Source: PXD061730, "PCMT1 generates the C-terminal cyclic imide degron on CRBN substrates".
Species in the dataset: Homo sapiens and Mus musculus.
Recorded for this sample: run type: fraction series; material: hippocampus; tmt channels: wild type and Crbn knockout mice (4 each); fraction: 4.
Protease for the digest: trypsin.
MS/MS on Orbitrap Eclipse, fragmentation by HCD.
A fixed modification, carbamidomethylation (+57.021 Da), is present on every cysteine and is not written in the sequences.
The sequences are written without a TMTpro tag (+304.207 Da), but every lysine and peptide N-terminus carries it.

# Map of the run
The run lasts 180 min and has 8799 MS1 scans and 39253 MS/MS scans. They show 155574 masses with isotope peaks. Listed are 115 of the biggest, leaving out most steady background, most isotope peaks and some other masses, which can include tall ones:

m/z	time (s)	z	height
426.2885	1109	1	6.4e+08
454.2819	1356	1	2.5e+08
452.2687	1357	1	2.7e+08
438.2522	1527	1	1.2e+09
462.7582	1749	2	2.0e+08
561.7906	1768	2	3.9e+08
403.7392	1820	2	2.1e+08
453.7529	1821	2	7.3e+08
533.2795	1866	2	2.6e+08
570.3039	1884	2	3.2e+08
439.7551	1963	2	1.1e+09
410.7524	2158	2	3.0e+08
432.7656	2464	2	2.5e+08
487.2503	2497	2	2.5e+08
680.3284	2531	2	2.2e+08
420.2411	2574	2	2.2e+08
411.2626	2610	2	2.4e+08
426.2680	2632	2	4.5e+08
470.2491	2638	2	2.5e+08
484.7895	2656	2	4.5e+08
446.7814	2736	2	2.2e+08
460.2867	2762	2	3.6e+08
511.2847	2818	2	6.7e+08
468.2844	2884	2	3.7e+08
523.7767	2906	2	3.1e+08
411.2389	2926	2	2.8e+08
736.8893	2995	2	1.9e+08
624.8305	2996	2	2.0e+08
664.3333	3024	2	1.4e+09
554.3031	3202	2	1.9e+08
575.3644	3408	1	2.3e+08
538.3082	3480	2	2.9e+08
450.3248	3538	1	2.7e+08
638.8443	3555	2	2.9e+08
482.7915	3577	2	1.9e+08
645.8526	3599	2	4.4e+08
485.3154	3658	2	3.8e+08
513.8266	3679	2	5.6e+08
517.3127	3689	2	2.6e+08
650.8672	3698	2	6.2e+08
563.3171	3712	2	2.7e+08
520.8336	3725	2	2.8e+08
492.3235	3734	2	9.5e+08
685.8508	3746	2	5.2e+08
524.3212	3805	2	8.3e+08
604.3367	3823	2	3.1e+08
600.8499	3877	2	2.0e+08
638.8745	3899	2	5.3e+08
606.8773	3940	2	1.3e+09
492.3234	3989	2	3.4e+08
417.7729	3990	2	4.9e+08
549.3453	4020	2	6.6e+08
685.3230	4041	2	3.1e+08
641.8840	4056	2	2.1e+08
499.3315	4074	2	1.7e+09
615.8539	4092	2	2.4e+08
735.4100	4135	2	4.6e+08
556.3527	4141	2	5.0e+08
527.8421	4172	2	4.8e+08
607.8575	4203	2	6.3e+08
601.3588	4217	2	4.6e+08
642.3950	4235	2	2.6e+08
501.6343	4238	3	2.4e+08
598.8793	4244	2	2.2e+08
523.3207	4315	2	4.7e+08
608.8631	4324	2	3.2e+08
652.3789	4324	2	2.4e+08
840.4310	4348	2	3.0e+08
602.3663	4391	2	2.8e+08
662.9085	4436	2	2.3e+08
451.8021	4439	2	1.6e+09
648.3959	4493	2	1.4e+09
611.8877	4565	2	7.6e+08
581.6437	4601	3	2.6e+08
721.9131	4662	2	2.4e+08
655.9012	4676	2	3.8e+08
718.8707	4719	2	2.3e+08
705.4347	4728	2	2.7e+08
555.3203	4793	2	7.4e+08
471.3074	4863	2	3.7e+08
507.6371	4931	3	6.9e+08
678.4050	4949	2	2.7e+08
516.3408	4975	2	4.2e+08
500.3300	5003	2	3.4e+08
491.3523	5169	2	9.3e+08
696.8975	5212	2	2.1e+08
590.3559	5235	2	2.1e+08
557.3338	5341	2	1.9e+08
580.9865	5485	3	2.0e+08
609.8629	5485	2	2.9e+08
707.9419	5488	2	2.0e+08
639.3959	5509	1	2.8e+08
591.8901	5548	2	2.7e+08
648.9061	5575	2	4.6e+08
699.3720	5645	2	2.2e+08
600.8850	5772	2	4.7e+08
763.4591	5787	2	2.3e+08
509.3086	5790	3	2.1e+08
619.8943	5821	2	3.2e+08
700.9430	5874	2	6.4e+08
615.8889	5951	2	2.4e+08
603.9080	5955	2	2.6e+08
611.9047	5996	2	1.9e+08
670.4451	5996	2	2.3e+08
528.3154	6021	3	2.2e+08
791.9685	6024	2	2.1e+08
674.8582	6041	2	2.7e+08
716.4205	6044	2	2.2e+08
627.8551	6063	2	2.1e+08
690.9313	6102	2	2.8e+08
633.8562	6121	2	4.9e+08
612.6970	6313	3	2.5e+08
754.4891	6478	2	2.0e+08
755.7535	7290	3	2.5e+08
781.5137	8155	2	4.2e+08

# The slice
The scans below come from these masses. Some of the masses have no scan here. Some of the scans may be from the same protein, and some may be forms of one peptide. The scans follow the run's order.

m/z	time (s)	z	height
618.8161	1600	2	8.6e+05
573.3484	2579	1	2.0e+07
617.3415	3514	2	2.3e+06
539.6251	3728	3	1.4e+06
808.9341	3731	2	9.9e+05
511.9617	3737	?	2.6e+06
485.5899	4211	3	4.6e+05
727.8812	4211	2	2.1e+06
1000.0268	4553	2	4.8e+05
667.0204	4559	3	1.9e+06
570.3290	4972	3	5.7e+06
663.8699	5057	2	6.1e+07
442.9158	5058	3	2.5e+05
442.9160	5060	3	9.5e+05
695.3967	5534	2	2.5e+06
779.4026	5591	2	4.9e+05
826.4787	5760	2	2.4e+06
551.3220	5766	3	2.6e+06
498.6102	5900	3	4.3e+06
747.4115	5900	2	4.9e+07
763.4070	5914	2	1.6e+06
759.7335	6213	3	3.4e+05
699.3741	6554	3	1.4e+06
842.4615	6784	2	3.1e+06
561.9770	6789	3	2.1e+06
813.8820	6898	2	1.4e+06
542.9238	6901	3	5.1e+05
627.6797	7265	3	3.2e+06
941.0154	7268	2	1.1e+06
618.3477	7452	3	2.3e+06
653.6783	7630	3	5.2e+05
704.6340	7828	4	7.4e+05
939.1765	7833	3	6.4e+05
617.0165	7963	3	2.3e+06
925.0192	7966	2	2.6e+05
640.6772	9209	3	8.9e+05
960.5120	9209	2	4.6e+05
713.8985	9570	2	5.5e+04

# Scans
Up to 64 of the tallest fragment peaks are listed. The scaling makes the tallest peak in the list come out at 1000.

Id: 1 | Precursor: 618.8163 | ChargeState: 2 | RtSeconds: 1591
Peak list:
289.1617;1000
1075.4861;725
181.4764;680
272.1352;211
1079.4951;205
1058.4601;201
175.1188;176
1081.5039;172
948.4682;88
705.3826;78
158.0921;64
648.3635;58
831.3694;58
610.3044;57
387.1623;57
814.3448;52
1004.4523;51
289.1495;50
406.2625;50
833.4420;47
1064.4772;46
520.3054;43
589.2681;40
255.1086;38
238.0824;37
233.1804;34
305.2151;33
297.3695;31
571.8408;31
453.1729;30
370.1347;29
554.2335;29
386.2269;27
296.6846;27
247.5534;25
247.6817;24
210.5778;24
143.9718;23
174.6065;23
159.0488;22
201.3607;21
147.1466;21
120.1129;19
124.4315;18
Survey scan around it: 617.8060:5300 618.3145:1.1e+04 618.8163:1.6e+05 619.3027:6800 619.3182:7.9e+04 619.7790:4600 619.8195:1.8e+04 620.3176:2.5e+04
Annotation:
y1 175.1188
y2 289.1617
y5 589.2681
y7 831.3694
b1 406.2625
b2 520.3054
b3 648.3635
b4 705.3826
b5 833.4420
b6 948.4682
y1-NH3 158.0921
y2-NH3 272.1352
y3-NH3 387.1623
y7-NH3 814.3448
precursor-NH3++ 610.3044
tag ion 305.2151
Proposed sequence: TNQGQDNR (prob. 99%)
Protein: Endosome/lysosome-associated apoptosis and autophagy regulator family member 2 (Elapor2, Q3UZV7)

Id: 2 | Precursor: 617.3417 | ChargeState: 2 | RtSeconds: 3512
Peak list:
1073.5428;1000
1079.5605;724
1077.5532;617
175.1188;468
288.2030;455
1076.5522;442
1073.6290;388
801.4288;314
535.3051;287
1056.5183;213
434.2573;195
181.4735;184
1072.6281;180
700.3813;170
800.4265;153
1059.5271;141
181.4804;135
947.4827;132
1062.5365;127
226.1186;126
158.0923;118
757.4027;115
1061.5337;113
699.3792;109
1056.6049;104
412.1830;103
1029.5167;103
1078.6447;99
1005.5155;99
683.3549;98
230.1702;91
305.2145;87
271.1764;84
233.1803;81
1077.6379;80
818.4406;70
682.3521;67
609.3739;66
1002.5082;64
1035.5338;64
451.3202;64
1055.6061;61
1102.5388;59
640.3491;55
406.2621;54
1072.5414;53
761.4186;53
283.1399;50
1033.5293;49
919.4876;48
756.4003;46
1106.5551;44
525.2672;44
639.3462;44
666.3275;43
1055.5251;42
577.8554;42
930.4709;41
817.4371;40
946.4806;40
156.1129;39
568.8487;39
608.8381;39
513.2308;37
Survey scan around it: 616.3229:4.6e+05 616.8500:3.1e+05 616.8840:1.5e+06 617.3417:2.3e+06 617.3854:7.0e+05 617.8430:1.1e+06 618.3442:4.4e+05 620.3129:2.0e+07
Annotation:
y1 175.1188
y2 288.2030
y6 699.3792
y7 800.4265
b1 434.2573
b2 535.3051
b5 817.4371
b6 946.4806
y1-NH3 158.0923
y2-NH3 271.1764
y6-NH3 682.3521
a1 406.2621
internal PQG 283.1399
internal PQGE 412.1830
internal PQGEL 525.2672
tag ion 305.2145
Proposed sequence: ETPQGELR (prob. 98%)
Protein: SH3 domain-binding protein 5-like (Sh3bp5l, Q99LH9)

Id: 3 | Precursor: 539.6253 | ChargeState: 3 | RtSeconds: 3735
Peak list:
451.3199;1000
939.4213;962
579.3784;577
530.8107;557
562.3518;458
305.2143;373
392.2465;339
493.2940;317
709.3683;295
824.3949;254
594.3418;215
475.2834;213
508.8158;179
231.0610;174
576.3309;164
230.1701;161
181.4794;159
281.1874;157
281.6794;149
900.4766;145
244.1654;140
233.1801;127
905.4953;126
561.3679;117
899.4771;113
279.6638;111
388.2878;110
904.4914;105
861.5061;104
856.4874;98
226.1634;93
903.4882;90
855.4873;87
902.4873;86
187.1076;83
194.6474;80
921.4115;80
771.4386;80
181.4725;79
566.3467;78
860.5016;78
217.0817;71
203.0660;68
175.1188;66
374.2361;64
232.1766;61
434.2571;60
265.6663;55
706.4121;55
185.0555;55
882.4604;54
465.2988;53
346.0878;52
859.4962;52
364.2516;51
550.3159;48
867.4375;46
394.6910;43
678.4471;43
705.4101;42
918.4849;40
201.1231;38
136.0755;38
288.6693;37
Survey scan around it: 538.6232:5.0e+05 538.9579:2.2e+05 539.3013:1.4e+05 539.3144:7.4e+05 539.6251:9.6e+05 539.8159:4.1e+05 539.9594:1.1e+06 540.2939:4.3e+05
Annotation:
y1 451.3199
y1++ 226.1634
y2 579.3784
y3 678.4471
b1 392.2465
b2 493.2940
b3 594.3418
b4 709.3683
b5 824.3949
b6 939.4213
y2-H2O 561.3679
y2-NH3 562.3518
y2-NH3++ 281.6794
b2-H2O 475.2834
b3-H2O 576.3309
b6-H2O 921.4115
a1 364.2516
a2 465.2988
a3 566.3467
internal DD-CO 203.0660
internal TD 217.0817
internal DD 231.0610
internal DDD 346.0878
tag ion 305.2143
Proposed sequence: STTDDDVQK (prob. 99%)
Protein: Nuclear receptor coactivator 1 (Ncoa1, P70365)

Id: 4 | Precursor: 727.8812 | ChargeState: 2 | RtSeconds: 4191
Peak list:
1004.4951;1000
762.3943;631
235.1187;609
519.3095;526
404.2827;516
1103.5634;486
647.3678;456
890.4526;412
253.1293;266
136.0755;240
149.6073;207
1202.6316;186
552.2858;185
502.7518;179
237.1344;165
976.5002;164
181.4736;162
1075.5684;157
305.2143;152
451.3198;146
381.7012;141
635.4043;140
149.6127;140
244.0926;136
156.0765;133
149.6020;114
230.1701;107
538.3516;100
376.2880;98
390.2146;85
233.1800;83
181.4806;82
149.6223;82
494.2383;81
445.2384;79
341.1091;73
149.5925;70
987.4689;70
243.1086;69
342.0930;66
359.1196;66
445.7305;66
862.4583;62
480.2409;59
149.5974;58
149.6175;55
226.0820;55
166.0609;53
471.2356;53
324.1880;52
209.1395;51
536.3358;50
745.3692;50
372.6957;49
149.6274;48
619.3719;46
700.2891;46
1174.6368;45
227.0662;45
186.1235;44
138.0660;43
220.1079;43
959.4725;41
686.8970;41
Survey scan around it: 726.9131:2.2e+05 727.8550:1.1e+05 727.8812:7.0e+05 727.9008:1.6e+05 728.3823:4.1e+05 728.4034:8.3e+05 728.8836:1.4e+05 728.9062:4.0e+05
Annotation:
y2 253.1293
b1 404.2827
b2 519.3095
b3 647.3678
b4 762.3943
b5 890.4526
b6 1004.4951
b7 1103.5634
b8 1202.6316
y2-H2O 235.1187
b4-NH3 745.3692
b6-NH3 987.4689
a1 376.2880
a3 619.3719
a5 862.4583
a6 976.5002
a7 1075.5684
a8 1174.6368
internal VH-CO 209.1395
internal VH 237.1344
internal QN 243.1086
internal DQ 244.0926
internal DQD 359.1196
tag ion 305.2143
Proposed sequence: VDQDQNVVHP (prob. 99%)
Protein: Solute carrier family 12 member 5 (Slc12a5, Q91V14)

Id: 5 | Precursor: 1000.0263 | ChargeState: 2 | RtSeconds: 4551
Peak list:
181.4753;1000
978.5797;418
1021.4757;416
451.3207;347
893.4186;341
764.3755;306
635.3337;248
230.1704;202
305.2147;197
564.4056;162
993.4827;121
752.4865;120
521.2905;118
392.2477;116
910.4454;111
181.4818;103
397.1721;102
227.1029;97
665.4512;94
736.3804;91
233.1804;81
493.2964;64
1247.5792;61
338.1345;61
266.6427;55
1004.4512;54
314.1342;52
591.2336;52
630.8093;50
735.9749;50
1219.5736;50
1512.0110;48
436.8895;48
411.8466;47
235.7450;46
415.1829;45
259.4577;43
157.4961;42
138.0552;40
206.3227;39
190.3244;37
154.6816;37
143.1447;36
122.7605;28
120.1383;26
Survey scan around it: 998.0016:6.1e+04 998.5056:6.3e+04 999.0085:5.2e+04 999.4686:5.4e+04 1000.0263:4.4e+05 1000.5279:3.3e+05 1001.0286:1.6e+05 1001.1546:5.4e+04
Annotation:
y1 451.3207
y2 564.4056
y3 665.4512
y4 752.4865
y6 978.5797
b1 392.2477
b2 521.2905
b3 635.3337
b4 764.3755
b5 893.4186
b6 1021.4757
b8 1247.5792
b6-NH3 1004.4512
a2 493.2964
a4 736.3804
a6 993.4827
a8 1219.5736
internal PE 227.1029
internal PES 314.1342
internal PEST 415.1829
tag ion 305.2147
Proposed sequence: SENEEQPESTLK (prob. 99%)
Protein: Transcription elongation factor A protein-like 1 (Tceal1, Q921P9)

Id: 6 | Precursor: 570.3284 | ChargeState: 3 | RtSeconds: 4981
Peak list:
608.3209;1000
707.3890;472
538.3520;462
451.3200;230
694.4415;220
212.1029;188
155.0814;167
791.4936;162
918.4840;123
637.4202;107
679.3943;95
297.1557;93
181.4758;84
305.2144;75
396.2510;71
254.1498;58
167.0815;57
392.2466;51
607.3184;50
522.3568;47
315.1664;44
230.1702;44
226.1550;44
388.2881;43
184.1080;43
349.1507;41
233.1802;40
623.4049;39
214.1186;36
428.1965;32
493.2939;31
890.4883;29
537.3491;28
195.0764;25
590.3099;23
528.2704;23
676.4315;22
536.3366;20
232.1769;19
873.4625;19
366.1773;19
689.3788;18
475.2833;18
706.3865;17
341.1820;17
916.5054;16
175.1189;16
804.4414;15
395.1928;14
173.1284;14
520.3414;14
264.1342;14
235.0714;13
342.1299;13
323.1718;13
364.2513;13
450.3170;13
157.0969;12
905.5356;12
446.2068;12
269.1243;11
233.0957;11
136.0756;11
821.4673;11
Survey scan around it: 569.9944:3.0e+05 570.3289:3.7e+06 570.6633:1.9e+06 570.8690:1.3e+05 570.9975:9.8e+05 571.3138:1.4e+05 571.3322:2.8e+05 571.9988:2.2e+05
Annotation: nothing assigned
Proposed sequence: none found

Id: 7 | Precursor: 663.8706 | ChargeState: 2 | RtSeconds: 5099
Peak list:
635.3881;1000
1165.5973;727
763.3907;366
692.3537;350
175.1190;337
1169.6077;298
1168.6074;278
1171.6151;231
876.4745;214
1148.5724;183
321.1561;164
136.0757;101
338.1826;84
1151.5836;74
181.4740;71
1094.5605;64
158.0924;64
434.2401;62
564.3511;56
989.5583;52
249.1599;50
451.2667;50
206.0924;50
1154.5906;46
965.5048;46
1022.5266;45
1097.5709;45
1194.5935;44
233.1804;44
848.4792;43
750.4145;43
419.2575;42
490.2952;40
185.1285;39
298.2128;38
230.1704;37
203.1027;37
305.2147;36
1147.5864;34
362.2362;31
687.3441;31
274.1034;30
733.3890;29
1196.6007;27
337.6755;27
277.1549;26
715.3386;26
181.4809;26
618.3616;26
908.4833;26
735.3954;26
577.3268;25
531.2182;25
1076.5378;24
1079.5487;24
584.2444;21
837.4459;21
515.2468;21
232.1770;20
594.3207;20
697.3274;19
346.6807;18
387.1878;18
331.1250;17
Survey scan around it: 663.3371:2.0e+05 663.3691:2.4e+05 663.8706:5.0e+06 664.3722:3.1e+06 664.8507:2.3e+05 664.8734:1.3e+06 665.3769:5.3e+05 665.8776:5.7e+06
Annotation:
y1 175.1190
y2 338.1826
y3 451.2667
y4 564.3511
y5 635.3881
y6 750.4145
y7 837.4459
y8 908.4833
y9 965.5048
b1 362.2362
b2 419.2575
b3 490.2952
b4 577.3268
b5 692.3537
b6 763.3907
b7 876.4745
b8 989.5583
y1-NH3 158.0924
y2-NH3 321.1561
y3-NH3 434.2401
y5-NH3 618.3616
y6-NH3 733.3890
a6 735.3954
a7 848.4792
internal AL 185.1285
internal LY-CO 249.1599
internal ASD 274.1034
internal LY 277.1549
internal ALL 298.2128
internal GASD 331.1250
internal SDAL 387.1878
immonium Y 136.0757
tag ion 305.2147
Proposed sequence: GGASDALLYR (prob. 99%)
Protein: Cytochrome c oxidase subunit 7A2, mitochondrial (Cox7a2, P48771)

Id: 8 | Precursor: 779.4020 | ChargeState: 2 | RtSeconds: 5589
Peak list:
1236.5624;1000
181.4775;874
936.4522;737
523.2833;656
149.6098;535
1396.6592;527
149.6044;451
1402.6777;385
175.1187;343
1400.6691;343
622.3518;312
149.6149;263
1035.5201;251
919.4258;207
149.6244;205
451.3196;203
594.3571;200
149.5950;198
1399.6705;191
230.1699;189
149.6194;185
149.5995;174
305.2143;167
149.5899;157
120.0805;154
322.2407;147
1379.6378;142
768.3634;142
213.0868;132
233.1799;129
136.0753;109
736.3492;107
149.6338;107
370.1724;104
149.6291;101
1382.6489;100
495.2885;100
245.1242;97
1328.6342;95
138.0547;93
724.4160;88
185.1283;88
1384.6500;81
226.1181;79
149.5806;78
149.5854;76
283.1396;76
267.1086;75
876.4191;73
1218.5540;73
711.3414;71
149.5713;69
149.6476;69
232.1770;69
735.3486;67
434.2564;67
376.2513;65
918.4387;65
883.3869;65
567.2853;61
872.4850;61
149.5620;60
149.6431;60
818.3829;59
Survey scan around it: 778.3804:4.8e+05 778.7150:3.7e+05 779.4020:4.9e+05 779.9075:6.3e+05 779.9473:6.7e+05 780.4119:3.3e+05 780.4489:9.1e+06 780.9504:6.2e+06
Annotation:
y1 175.1187
y5 567.2853
y7 711.3414
y8 768.3634
y10 936.4522
y11 1035.5201
b1 523.2833
b2 622.3518
y2-NH3 245.1242
y10-H2O 918.4387
y10-NH3 919.4258
a1 495.2885
a2 594.3571
internal PAG 226.1181
internal PAGG 283.1396
internal PAGGS 370.1724
immonium F 120.0805
tag ion 305.2143
Proposed sequence: W[Dioxidation]VPAGGSTGFSR (prob. 90%)
Protein: Protein enabled homolog (Enah, Q03173)

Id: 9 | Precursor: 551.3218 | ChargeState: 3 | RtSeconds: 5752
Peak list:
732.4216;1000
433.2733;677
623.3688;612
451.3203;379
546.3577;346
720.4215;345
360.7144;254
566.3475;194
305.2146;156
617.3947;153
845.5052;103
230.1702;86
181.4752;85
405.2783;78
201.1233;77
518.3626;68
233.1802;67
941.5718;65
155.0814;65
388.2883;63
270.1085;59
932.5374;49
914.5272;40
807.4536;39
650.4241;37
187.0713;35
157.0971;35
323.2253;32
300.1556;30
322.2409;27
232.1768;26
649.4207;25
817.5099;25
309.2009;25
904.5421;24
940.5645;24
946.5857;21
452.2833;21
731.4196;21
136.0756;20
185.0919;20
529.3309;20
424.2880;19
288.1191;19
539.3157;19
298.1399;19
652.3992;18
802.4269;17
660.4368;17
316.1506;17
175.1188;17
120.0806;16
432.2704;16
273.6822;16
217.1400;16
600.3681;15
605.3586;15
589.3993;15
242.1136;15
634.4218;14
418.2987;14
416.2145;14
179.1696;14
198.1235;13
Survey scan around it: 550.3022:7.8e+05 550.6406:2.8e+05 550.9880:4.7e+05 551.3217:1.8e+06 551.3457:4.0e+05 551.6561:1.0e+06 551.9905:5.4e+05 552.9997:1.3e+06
Annotation:
y1 451.3203
y2 566.3475
y3 623.3688
y4 720.4215
y4++ 360.7144
y5 807.4536
b1 433.2733
b2 546.3577
b3 617.3947
b4 732.4216
b5 845.5052
b6 932.5374
y3-H2O 605.3586
b2-NH3 529.3309
b3-NH3 600.3681
b6-H2O 914.5272
a1 405.2783
a2 518.3626
a3 589.3993
a5 817.5099
a6 904.5421
internal PG 155.0814
internal SP-CO 157.0971
internal SP 185.0919
internal AD 187.0713
internal LS 201.1233
internal SPG 242.1136
internal PGD 270.1085
internal DLS-H2O 298.1399
internal IAD 300.1556
internal DLS 316.1506
tag ion 305.2146
Proposed sequence: QIADLSPGDK (prob. 99%)
Protein: NCK-interacting protein with SH3 domain (Nckipsd, Q9ESJ4)

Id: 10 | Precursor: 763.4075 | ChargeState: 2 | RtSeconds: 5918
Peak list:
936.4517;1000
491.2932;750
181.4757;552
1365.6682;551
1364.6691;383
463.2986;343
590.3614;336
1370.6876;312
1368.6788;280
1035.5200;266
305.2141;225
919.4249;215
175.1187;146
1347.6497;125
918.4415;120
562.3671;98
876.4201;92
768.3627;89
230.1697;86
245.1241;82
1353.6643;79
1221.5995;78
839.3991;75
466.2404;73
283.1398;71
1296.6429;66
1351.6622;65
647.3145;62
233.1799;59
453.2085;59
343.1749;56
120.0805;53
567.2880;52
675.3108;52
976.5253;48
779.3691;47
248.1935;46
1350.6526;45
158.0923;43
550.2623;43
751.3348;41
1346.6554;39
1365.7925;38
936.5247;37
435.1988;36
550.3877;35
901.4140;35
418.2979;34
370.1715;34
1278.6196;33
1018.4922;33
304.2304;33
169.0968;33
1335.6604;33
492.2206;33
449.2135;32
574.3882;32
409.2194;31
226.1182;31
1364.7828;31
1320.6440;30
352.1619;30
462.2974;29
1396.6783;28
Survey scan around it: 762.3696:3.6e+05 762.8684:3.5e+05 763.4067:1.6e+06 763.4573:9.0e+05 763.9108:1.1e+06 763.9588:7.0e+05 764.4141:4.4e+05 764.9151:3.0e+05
Against scan 8, the neutral mass is about 31.99 Da lighter. Shared peaks include that scan's y1, y5, y8, y10 and y11. Shifted by that mass: that scan's b1 to 491.2932, b2 to 590.3614.
Annotation:
y1 175.1187
y3 409.2194
y4 466.2404
y5 567.2880
y8 768.3627
y9 839.3991
y10 936.4517
y11 1035.5200
b1 491.2932
b2 590.3614
y1-NH3 158.0923
y2-NH3 245.1241
y4-NH3 449.2135
y5-NH3 550.2623
y8-NH3 751.3348
y10-H2O 918.4415
y10-NH3 919.4249
y11-NH3 1018.4922
a1 463.2986
a2 562.3671
internal PA 169.0968
internal PAG 226.1182
internal PAGG 283.1398
internal PAGGS 370.1715
immonium F 120.0805
tag ion 305.2141
Proposed sequence: WVPAGGSTGFSR (prob. 99%)
Protein: Protein enabled homolog (Enah, Q03173)

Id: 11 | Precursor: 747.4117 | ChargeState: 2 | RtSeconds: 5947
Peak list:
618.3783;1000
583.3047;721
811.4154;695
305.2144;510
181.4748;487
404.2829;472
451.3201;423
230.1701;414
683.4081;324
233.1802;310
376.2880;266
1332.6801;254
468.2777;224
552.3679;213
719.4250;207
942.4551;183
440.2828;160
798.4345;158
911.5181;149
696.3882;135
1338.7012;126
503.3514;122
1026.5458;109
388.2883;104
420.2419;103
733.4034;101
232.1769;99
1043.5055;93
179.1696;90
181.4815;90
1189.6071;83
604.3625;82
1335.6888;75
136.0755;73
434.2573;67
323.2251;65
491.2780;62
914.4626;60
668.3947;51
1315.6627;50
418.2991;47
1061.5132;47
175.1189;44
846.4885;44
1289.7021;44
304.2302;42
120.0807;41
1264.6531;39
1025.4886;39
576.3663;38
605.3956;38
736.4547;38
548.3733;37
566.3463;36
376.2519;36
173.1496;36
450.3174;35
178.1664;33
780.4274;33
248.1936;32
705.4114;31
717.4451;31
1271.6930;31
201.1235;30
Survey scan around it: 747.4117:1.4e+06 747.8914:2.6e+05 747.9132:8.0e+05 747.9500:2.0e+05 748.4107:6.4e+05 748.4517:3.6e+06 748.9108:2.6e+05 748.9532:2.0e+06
Annotation:
y1 451.3201
y2 552.3679
y3 683.4081
y4 798.4345
y5 911.5181
y6 1026.5458
b1 468.2777
b2 583.3047
b3 696.3882
b4 811.4154
b5 942.4551
b6 1043.5055
y4-H2O 780.4274
b6-H2O 1025.4886
a1 440.2828
a3 668.3947
a5 914.4626
immonium Y 136.0755
tag ion 305.2144
Proposed sequence: YDIDMTK (prob. 99%)
Protein: NADH dehydrogenase [ubiquinone] iron-sulfur protein 8, mitochondrial (Ndufs8, Q8K3J1)

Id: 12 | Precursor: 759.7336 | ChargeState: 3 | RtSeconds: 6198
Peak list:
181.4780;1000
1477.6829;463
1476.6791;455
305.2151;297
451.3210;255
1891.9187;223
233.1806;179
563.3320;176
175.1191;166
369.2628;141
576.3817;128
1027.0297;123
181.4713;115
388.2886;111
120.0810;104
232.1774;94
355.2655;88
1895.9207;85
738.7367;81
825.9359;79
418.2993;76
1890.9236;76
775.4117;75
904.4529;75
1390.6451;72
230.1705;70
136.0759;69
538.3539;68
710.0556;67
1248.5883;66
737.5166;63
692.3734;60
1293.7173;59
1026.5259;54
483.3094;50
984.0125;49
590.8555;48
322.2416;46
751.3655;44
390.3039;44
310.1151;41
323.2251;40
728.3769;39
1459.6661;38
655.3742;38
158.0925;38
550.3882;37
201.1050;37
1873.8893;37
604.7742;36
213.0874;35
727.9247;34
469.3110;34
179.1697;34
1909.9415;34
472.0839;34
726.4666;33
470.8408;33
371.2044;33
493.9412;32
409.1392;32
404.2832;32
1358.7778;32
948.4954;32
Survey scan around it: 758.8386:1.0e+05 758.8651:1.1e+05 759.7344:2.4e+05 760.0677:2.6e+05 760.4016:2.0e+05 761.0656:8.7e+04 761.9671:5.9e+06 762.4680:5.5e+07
Annotation:
y1 175.1191
y4 563.3320
y5 692.3734
b1 737.5166
b1++ 369.2628
b3++ 483.3094
b5++ 590.8555
b6++ 655.3742
y1-NH3 158.0925
y6-CH4SO 775.4117
y7-CH4SO 904.4529
y10-CH4SO 1248.5883
y12-CH4SO 1476.6791
immonium F 120.0810
tag ion 305.2151
y12-CH4SO 13C 1477.6829
Proposed sequence: KPMSQEEM[Oxidation]EFIQR (prob. 90%)
Protein: Alpha-ketoglutarate dehydrogenase component 4 (Kgd4, Q9CQX8)

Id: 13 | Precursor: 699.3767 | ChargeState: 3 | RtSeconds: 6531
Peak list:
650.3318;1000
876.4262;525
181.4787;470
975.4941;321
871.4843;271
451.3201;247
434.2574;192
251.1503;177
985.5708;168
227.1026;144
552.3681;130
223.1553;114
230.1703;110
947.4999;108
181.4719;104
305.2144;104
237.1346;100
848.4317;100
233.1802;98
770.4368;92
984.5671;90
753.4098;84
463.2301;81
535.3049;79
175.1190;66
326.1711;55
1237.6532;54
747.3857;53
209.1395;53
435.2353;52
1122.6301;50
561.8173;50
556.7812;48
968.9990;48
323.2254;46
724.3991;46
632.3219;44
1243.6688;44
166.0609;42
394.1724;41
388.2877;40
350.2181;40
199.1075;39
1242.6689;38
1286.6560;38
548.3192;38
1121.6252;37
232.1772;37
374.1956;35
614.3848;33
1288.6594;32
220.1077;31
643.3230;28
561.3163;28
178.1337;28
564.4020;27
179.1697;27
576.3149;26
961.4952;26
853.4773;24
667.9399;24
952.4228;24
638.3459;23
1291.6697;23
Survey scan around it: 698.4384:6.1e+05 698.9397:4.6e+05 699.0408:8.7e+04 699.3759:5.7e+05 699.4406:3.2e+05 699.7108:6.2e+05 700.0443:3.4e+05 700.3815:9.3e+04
Annotation:
y1 451.3201
y2 552.3681
y3 770.4368
y4 871.4843
y5 984.5671
y6 1121.6252
y6++ 561.3163
b1 434.2574
b2 535.3049
b3 650.3318
b4 747.3857
b5 876.4262
b6 975.4941
b7++ 556.7812
y3-NH3 753.4098
y4-H2O 853.4773
b3-H2O 632.3219
a5 848.4317
a6 947.4999
internal PE-CO 199.1075
internal VH-CO 209.1395
internal HL-CO 223.1553
internal PE 227.1026
internal VH 237.1346
internal HL 251.1503
internal PEV 326.1711
internal VHL 350.2181
internal PEVH 463.2301
internal PEVHL 576.3149
tag ion 305.2144
y6 13C 1122.6301
Proposed sequence: ETDPEVHLTW[Dioxidation]TK (prob. 90%)
Protein: Solute carrier family 12 member 5 (Slc12a5, Q91V14)

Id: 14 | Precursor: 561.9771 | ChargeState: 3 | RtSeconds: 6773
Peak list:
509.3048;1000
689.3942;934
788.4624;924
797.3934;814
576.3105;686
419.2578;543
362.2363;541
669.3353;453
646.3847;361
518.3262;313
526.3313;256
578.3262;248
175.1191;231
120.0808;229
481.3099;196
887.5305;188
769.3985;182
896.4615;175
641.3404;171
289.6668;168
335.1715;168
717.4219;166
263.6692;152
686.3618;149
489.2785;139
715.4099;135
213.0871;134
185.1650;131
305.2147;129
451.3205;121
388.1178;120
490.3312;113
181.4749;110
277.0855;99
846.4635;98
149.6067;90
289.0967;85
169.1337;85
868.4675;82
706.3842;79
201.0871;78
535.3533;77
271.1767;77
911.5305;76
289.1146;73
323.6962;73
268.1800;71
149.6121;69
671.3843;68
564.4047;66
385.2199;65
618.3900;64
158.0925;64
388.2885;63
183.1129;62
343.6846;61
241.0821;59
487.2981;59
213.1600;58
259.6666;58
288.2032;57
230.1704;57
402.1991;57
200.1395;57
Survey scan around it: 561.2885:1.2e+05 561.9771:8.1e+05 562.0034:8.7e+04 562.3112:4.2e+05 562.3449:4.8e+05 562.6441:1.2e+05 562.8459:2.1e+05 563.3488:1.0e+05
Annotation:
y1 175.1191
y2 288.2032
y4 489.2785
y5 576.3105
y6 689.3942
y7 788.4624
y8 887.5305
b1 362.2363
b2 509.3048
b3 669.3353
b4 797.3934
b5 896.4615
y1-NH3 158.0925
y2-NH3 271.1767
y3-NH3 385.2199
y6-H2O 671.3843
a2 481.3099
a3 641.3404
a4 769.3985
a5 868.4675
internal VI-CO 185.1650
internal VI 213.1600
internal CQ 289.0967
internal SSN 289.1146
internal ISSN 402.1991
immonium F 120.0808
tag ion 305.2147
Proposed sequence: GFCQVVISSNLR (prob. 99%)
Protein: Solute carrier family 12 member 5 (Slc12a5, Q91V14)

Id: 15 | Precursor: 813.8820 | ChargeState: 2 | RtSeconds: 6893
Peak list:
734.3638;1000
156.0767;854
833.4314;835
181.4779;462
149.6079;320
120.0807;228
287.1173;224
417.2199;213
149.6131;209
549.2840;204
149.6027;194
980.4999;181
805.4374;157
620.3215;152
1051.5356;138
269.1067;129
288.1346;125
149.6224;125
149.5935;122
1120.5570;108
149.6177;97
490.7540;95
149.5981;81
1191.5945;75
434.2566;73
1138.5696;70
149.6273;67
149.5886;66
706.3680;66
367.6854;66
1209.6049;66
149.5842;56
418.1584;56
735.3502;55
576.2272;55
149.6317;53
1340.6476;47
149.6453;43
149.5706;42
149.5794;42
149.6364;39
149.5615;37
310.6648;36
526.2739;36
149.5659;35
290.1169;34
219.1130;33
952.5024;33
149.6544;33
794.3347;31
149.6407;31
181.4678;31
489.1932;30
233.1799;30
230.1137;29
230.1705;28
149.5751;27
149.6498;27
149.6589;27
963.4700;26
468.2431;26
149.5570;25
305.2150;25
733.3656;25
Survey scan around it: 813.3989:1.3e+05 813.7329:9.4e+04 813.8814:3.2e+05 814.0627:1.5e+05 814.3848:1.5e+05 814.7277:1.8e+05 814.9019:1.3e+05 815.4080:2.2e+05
Annotation:
y1 156.0767
y2 287.1173
y3 418.1584
y4 489.1932
y5 576.2272
y7 794.3347
b1 434.2566
b2 549.2840
b3 620.3215
b4 734.3638
b5 833.4314
b6 980.4999
b7 1051.5356
b8 1138.5696
b9 1209.6049
b10 1340.6476
y2-H2O 269.1067
b6-NH3 963.4700
b8-H2O 1120.5570
b9-H2O 1191.5945
a4 706.3680
a5 805.4374
a6 952.5024
internal FA 219.1130
internal ASA 230.1137
internal SAM 290.1169
immonium F 120.0807
tag ion 305.2150
Proposed sequence: EDANVFASAMMH (prob. 99%)
Protein: Protein enabled homolog (Enah, Q03173)

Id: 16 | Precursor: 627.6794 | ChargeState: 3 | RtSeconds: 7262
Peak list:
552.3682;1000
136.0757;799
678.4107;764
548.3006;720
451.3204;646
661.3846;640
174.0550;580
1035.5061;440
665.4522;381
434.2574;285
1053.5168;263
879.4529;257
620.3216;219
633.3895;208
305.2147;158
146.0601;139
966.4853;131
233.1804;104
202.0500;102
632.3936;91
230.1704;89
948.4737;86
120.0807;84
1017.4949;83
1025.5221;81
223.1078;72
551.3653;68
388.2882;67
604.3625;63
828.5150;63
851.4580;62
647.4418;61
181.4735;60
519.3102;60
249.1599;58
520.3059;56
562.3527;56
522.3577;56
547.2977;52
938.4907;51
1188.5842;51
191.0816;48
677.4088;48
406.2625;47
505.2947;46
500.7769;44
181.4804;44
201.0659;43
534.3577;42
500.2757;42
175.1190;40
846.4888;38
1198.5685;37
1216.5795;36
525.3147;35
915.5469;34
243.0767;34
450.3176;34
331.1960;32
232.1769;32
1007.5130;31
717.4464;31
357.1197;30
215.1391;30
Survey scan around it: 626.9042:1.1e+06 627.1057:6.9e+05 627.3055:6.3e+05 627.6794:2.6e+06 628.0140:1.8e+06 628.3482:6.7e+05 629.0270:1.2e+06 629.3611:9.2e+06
Annotation:
y1 451.3204
y2 552.3682
y3 665.4522
y4 828.5150
y5 915.5469
b1 434.2574
b2 548.3006
b3 661.3846
b4 879.4529
b5 966.4853
b6 1053.5168
b7 1216.5795
y2-H2O 534.3577
y3-H2O 647.4418
b5-H2O 948.4737
b6-H2O 1035.5061
b7-H2O 1198.5685
a1 406.2625
a2 520.3059
a3 633.3895
a4 851.4580
a5 938.4907
a6 1025.5221
a7 1188.5842
internal LT 215.1391
immonium Y 136.0757
tag ion 305.2147
Proposed sequence: ENLW[Dioxidation]SSYLTK (prob. 90%)
Protein: Solute carrier family 12 member 5 (Slc12a5, Q91V14)

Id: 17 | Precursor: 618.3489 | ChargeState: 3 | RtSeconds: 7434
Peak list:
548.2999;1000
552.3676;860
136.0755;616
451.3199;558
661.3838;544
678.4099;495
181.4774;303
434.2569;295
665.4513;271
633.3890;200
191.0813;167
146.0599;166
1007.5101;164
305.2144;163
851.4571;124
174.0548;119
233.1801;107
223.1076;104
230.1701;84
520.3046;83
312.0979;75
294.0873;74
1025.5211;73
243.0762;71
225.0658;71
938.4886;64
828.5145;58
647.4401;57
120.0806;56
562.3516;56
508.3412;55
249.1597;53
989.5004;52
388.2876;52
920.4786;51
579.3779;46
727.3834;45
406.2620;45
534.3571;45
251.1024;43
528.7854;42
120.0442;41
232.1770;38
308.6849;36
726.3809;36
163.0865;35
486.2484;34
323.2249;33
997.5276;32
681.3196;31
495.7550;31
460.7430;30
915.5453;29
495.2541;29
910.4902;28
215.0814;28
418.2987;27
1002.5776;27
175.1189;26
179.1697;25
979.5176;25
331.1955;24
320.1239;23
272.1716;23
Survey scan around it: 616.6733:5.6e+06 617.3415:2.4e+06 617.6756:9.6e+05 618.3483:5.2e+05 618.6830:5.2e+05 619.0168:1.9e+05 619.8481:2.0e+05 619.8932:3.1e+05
Relative to scan 16, this peptide measures about 27.99 Da lighter. The peaks in common include that scan's b1, b2, b3, y1, y2, y3, y4 and y5. Moved by the same mass: scan 16's b4 to 851.4571, b5 to 938.4886, b6 to 1025.5211.
Annotation:
y1 451.3199
y2 552.3676
y3 665.4513
y4 828.5145
y5 915.5453
y6 1002.5776
b1 434.2569
b2 548.2999
b3 661.3838
b4 851.4571
b5 938.4886
b6 1025.5211
y2-H2O 534.3571
y3-H2O 647.4401
b5-H2O 920.4786
b6-H2O 1007.5101
a1 406.2620
a2 520.3046
a3 633.3890
a5 910.4902
a6 997.5276
internal SY-CO 223.1076
internal SY 251.1024
immonium Y 136.0755
tag ion 305.2144
Proposed sequence: ENLW[Trp->Kynurenin]SSYLTK (prob. 90%)
Protein: Solute carrier family 12 member 5 (Slc12a5, Q91V14)

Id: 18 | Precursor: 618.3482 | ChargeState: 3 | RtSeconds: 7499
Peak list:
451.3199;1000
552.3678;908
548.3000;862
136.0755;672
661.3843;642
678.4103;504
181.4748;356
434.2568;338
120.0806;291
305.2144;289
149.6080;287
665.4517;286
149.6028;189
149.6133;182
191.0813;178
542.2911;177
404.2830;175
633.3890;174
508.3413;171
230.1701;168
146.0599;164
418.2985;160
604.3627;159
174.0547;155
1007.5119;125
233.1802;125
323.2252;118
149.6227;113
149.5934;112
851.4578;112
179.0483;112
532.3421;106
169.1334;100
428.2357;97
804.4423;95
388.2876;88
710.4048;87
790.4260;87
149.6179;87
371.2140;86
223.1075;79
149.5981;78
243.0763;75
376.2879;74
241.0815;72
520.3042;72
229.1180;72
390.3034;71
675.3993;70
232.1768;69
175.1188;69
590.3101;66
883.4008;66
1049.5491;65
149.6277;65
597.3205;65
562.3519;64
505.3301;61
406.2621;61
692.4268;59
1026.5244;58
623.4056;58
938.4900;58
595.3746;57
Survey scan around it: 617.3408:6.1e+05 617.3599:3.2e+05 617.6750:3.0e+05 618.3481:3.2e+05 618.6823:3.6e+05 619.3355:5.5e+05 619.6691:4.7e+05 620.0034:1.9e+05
The same precursor as scan 17. Recurring here: scan 17's b1, b2, b3, b4, b5, y1, y2 and y3.
Annotation:
y1 451.3199
y2 552.3678
y3 665.4517
b1 434.2568
b2 548.3000
b3 661.3843
b4 851.4578
b5 938.4900
b6-H2O 1007.5119
a1 406.2621
a2 520.3042
a3 633.3890
immonium Y 136.0755
tag ion 305.2144
Proposed sequence: ENLW[Trp->Kynurenin]SSYLTK (prob. 90%)
Protein: Solute carrier family 12 member 5 (Slc12a5, Q91V14)

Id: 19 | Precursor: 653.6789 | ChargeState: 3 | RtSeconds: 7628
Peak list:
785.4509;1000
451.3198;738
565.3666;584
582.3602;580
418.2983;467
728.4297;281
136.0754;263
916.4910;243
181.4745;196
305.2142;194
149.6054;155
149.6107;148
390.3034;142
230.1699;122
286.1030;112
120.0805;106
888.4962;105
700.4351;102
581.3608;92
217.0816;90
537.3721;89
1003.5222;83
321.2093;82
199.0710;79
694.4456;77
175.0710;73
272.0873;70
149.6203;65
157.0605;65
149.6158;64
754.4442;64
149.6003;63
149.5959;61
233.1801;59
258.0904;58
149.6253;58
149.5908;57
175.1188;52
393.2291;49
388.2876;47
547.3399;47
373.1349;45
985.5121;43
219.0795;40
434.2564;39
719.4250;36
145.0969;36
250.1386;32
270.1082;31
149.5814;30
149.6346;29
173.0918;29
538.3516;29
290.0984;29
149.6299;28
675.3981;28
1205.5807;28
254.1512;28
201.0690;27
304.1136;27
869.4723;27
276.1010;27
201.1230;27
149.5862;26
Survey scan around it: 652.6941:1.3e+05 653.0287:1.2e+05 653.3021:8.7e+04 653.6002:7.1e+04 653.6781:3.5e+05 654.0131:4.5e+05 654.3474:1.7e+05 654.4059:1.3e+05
Annotation:
y1 451.3198
y2 582.3602
y4 754.4442
y5 869.4723
b1 418.2983
b2 565.3666
b3 728.4297
b4 785.4509
b5 916.4910
b6 1003.5222
b8 1205.5807
b6-H2O 985.5121
a1 390.3034
a2 537.3721
a3 700.4351
a5 888.4962
internal TA-CO 145.0969
internal SS-H2O 157.0605
internal TA 173.0918
internal SS 175.0710
internal DT-H2O 199.0710
internal MS-H2O 201.0690
internal DT 217.0816
internal MS 219.0795
internal GMS-H2O 258.0904
internal SSD-H2O 272.0873
internal GMS 276.1010
internal SDT-H2O 286.1030
internal SSD 290.0984
internal SDT 304.1136
immonium F 120.0805
immonium Y 136.0754
tag ion 305.2142
Proposed sequence: LFYGMSSDTAMK (prob. 99%)
Protein: GMP reductase 1 (Gmpr, Q9DCZ1)

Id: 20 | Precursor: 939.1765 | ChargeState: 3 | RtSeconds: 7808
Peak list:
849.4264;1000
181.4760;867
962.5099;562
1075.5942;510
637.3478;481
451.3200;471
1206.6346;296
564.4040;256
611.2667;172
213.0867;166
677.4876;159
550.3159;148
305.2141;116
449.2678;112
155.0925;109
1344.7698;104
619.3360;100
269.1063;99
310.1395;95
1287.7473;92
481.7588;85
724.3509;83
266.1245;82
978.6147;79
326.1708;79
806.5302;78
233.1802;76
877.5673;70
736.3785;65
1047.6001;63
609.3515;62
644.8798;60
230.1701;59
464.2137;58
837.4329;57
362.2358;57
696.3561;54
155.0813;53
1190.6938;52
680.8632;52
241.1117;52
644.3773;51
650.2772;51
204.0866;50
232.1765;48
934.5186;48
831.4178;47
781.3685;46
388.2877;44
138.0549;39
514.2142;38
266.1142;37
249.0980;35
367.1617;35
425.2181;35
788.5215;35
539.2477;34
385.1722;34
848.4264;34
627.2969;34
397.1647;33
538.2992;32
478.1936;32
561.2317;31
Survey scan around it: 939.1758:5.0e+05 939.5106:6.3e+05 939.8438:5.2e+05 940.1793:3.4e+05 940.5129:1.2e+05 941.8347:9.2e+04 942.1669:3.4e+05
Annotation:
y1 451.3200
y2 564.4040
y3 677.4876
y4 806.5302
y5 877.5673
y6 978.6147
y8 1190.6938
y9 1287.7473
y9++ 644.3773
y10 1344.7698
b1 362.2358
b2 449.2678
b3 550.3159
b4 637.3478
b6 849.4264
b7 962.5099
b8 1075.5942
b9 1206.6346
b11++ 736.3785
y4-H2O 788.5215
b4-H2O 619.3360
b6-H2O 831.4178
a4 609.3515
a7 934.5186
a8 1047.6001
internal GP 155.0813
internal PD 213.0867
internal MH-CO 241.1117
internal HQ 266.1245
internal MH 269.1063
internal PPD 310.1395
internal PDL 326.1708
internal GPPD 367.1617
internal PDTA 385.1722
internal MHQ 397.1647
internal PDTAE 514.2142
internal PPDTAE 611.2667
internal PDTAEI 627.2969
tag ion 305.2141
y9++ 13C 644.8798
Proposed sequence: GSTSPDLLMHQGPPDTAEIIK (prob. 99%)
Protein: Alpha-ketoglutarate dehydrogenase component 4 (Kgd4, Q9CQX8)

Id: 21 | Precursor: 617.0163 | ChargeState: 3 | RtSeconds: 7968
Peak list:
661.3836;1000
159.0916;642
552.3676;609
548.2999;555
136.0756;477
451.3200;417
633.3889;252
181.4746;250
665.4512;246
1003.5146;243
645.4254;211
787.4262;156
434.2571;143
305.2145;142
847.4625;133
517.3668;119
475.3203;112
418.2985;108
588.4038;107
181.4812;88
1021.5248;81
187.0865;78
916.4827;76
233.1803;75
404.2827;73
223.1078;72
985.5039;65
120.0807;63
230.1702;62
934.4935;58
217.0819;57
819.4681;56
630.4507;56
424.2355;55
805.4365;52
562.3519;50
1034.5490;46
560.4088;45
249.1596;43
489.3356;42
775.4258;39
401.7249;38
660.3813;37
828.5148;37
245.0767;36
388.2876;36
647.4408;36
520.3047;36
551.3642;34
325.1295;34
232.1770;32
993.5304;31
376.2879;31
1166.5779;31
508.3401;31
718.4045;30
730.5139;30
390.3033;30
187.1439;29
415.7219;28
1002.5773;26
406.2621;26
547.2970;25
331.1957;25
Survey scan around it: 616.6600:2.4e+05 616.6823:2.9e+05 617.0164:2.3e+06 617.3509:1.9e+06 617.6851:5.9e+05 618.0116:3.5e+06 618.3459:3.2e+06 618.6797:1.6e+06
Against scan 18, this peptide measures about 4.00 Da lighter. Recurring here: that scan's b1, b2, b3, y1, y2 and y3. Shifted by that mass: that scan's b4 to 847.4625, b5 to 934.4935.
Annotation:
y1 451.3200
y2 552.3676
y3 665.4512
y4 828.5148
y6 1002.5773
b1 434.2571
b2 548.2999
b3 661.3836
b4 847.4625
b5 934.4935
b6 1021.5248
y3-H2O 647.4408
b5-H2O 916.4827
b6-H2O 1003.5146
b7-H2O 1166.5779
a1 406.2621
a2 520.3047
a3 633.3889
a4 819.4681
a6 993.5304
immonium Y 136.0756
immonium W 159.0916
tag ion 305.2145
Proposed sequence: ENLWSSYLTK (prob. 99%)
Protein: Solute carrier family 12 member 5 (Slc12a5, Q91V14)

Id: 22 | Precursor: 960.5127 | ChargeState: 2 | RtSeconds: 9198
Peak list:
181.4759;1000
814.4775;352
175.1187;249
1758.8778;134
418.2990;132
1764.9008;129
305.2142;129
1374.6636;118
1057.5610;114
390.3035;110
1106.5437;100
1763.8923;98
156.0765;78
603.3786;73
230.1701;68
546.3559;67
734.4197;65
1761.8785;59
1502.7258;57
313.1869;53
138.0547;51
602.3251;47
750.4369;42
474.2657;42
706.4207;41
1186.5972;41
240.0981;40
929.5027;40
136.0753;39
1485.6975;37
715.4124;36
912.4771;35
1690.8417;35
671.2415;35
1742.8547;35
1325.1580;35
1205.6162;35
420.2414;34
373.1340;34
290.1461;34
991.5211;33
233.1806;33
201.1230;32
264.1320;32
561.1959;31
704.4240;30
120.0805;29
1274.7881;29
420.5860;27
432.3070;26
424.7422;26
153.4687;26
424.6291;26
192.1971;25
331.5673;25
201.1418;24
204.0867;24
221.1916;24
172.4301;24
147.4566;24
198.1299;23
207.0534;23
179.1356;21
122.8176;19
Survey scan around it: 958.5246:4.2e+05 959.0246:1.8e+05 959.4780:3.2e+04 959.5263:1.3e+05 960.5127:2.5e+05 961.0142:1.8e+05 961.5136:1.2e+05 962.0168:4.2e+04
Annotation:
y1 175.1187
y2 290.1461
y4 474.2657
y5 602.3251
y6 715.4124
y7 814.4775
y8 929.5027
y9 1057.5610
y10 1186.5972
y12 1374.6636
y13 1502.7258
b1 418.2990
b2 546.3559
b3 603.3786
b4 734.4197
b6 991.5211
b7 1106.5437
b8 1205.6162
y8-NH3 912.4771
y13-NH3 1485.6975
a1 390.3035
a4 706.4207
internal LQA 313.1869
internal EQD 373.1340
tag ion 305.2142
Proposed sequence: LQGMEQDVLQAIDR (prob. 99%)
Protein: NCK-interacting protein with SH3 domain (Nckipsd, Q9ESJ4)

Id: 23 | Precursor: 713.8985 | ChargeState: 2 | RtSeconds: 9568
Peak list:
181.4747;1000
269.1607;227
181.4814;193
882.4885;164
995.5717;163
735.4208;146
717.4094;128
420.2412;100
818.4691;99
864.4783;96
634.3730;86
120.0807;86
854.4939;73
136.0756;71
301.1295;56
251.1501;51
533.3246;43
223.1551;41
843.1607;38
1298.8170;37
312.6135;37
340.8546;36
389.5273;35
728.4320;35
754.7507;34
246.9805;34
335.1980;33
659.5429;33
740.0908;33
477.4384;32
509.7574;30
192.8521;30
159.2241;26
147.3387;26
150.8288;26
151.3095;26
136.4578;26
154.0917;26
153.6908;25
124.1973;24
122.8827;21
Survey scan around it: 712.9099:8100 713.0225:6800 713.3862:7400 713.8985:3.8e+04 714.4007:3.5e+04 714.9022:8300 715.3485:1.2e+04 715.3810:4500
Annotation:
y2 269.1607
b1 420.2412
b2 533.3246
b3 634.3730
b4 735.4208
b5 882.4885
b6 995.5717
y2-H2O 251.1501
b4-H2O 717.4094
b5-H2O 864.4783
a5 854.4939
immonium F 120.0807
immonium Y 136.0756
Proposed sequence: DLTTFLYHL (prob. 99%)
Protein: Solute carrier family 12 member 5 (Slc12a5, Q91V14)

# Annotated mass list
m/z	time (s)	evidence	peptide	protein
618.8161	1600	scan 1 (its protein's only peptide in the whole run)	TNQGQDNR	Elapor2 (rests on one peptide)
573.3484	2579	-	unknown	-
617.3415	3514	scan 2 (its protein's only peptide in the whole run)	ETPQGELR	Sh3bp5l (rests on one peptide)
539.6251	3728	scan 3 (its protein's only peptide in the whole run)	STTDDDVQK	Ncoa1 (rests on one peptide)
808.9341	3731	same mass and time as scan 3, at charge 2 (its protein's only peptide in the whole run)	STTDDDVQK	Ncoa1 (rests on one peptide)
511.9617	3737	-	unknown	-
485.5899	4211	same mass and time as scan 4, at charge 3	VDQDQNVVHP	Slc12a5
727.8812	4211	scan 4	VDQDQNVVHP	Slc12a5
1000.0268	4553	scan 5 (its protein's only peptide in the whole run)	SENEEQPESTLK	Tceal1 (rests on one peptide)
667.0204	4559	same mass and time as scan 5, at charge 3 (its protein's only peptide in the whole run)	SENEEQPESTLK	Tceal1 (rests on one peptide)
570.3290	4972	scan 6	unknown	-
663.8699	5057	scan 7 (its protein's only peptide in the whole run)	GGASDALLYR	Cox7a2 (rests on one peptide)
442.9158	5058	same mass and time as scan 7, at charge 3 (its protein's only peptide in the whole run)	GGASDALLYR	Cox7a2 (rests on one peptide)
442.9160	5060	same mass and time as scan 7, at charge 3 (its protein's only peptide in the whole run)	GGASDALLYR	Cox7a2 (rests on one peptide)
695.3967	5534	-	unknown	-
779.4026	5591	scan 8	W[Dioxidation]VPAGGSTGFSR	Enah
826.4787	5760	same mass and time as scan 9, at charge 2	QIADLSPGDK	Nckipsd
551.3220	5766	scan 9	QIADLSPGDK	Nckipsd
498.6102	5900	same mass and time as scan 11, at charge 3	YDIDMTK	Ndufs8
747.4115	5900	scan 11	YDIDMTK	Ndufs8
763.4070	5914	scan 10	WVPAGGSTGFSR	Enah
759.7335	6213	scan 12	KPMSQEEM[Oxidation]EFIQR	Kgd4
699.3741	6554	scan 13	ETDPEVHLTW[Dioxidation]TK	Slc12a5
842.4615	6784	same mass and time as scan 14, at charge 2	GFCQVVISSNLR	Slc12a5
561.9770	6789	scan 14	GFCQVVISSNLR	Slc12a5
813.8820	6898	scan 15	EDANVFASAMMH	Enah
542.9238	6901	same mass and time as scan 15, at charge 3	EDANVFASAMMH	Enah
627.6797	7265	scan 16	ENLW[Dioxidation]SSYLTK	Slc12a5
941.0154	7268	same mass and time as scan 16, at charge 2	ENLW[Dioxidation]SSYLTK	Slc12a5
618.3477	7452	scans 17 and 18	ENLW[Trp->Kynurenin]SSYLTK	Slc12a5
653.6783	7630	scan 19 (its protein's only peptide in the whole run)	LFYGMSSDTAMK	Gmpr (rests on one peptide)
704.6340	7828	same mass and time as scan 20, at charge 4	GSTSPDLLMHQGPPDTAEIIK	Kgd4
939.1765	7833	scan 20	GSTSPDLLMHQGPPDTAEIIK	Kgd4
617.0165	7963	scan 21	ENLWSSYLTK	Slc12a5
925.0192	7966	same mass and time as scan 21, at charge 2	ENLWSSYLTK	Slc12a5
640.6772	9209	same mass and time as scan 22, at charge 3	LQGMEQDVLQAIDR	Nckipsd
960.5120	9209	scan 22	LQGMEQDVLQAIDR	Nckipsd
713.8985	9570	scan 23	DLTTFLYHL	Slc12a5

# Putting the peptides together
- Scans 4, 13, 14, 16, 17, 18, 21 and 23: 5 peptides of Solute carrier family 12 member 5 (Slc12a5, Q91V14). These scans cover residues 379-388, 703-712, 763-774, 897-905 and 1021-1032 of its 1138 residues.
- Scans 8, 10 and 15: 2 peptides of Protein enabled homolog (Enah, Q03173). These scans cover residues 23-34 and 95-106 of its 802 residues.
- Scans 9 and 22: 2 peptides of NCK-interacting protein with SH3 domain (Nckipsd, Q9ESJ4). These scans cover residues 56-69 and 638-647 of its 714 residues.
- Scans 12 and 20: 2 peptides of Alpha-ketoglutarate dehydrogenase component 4 (Kgd4, Q9CQX8). These scans cover residues 57-77 and 86-98 of its 102 residues.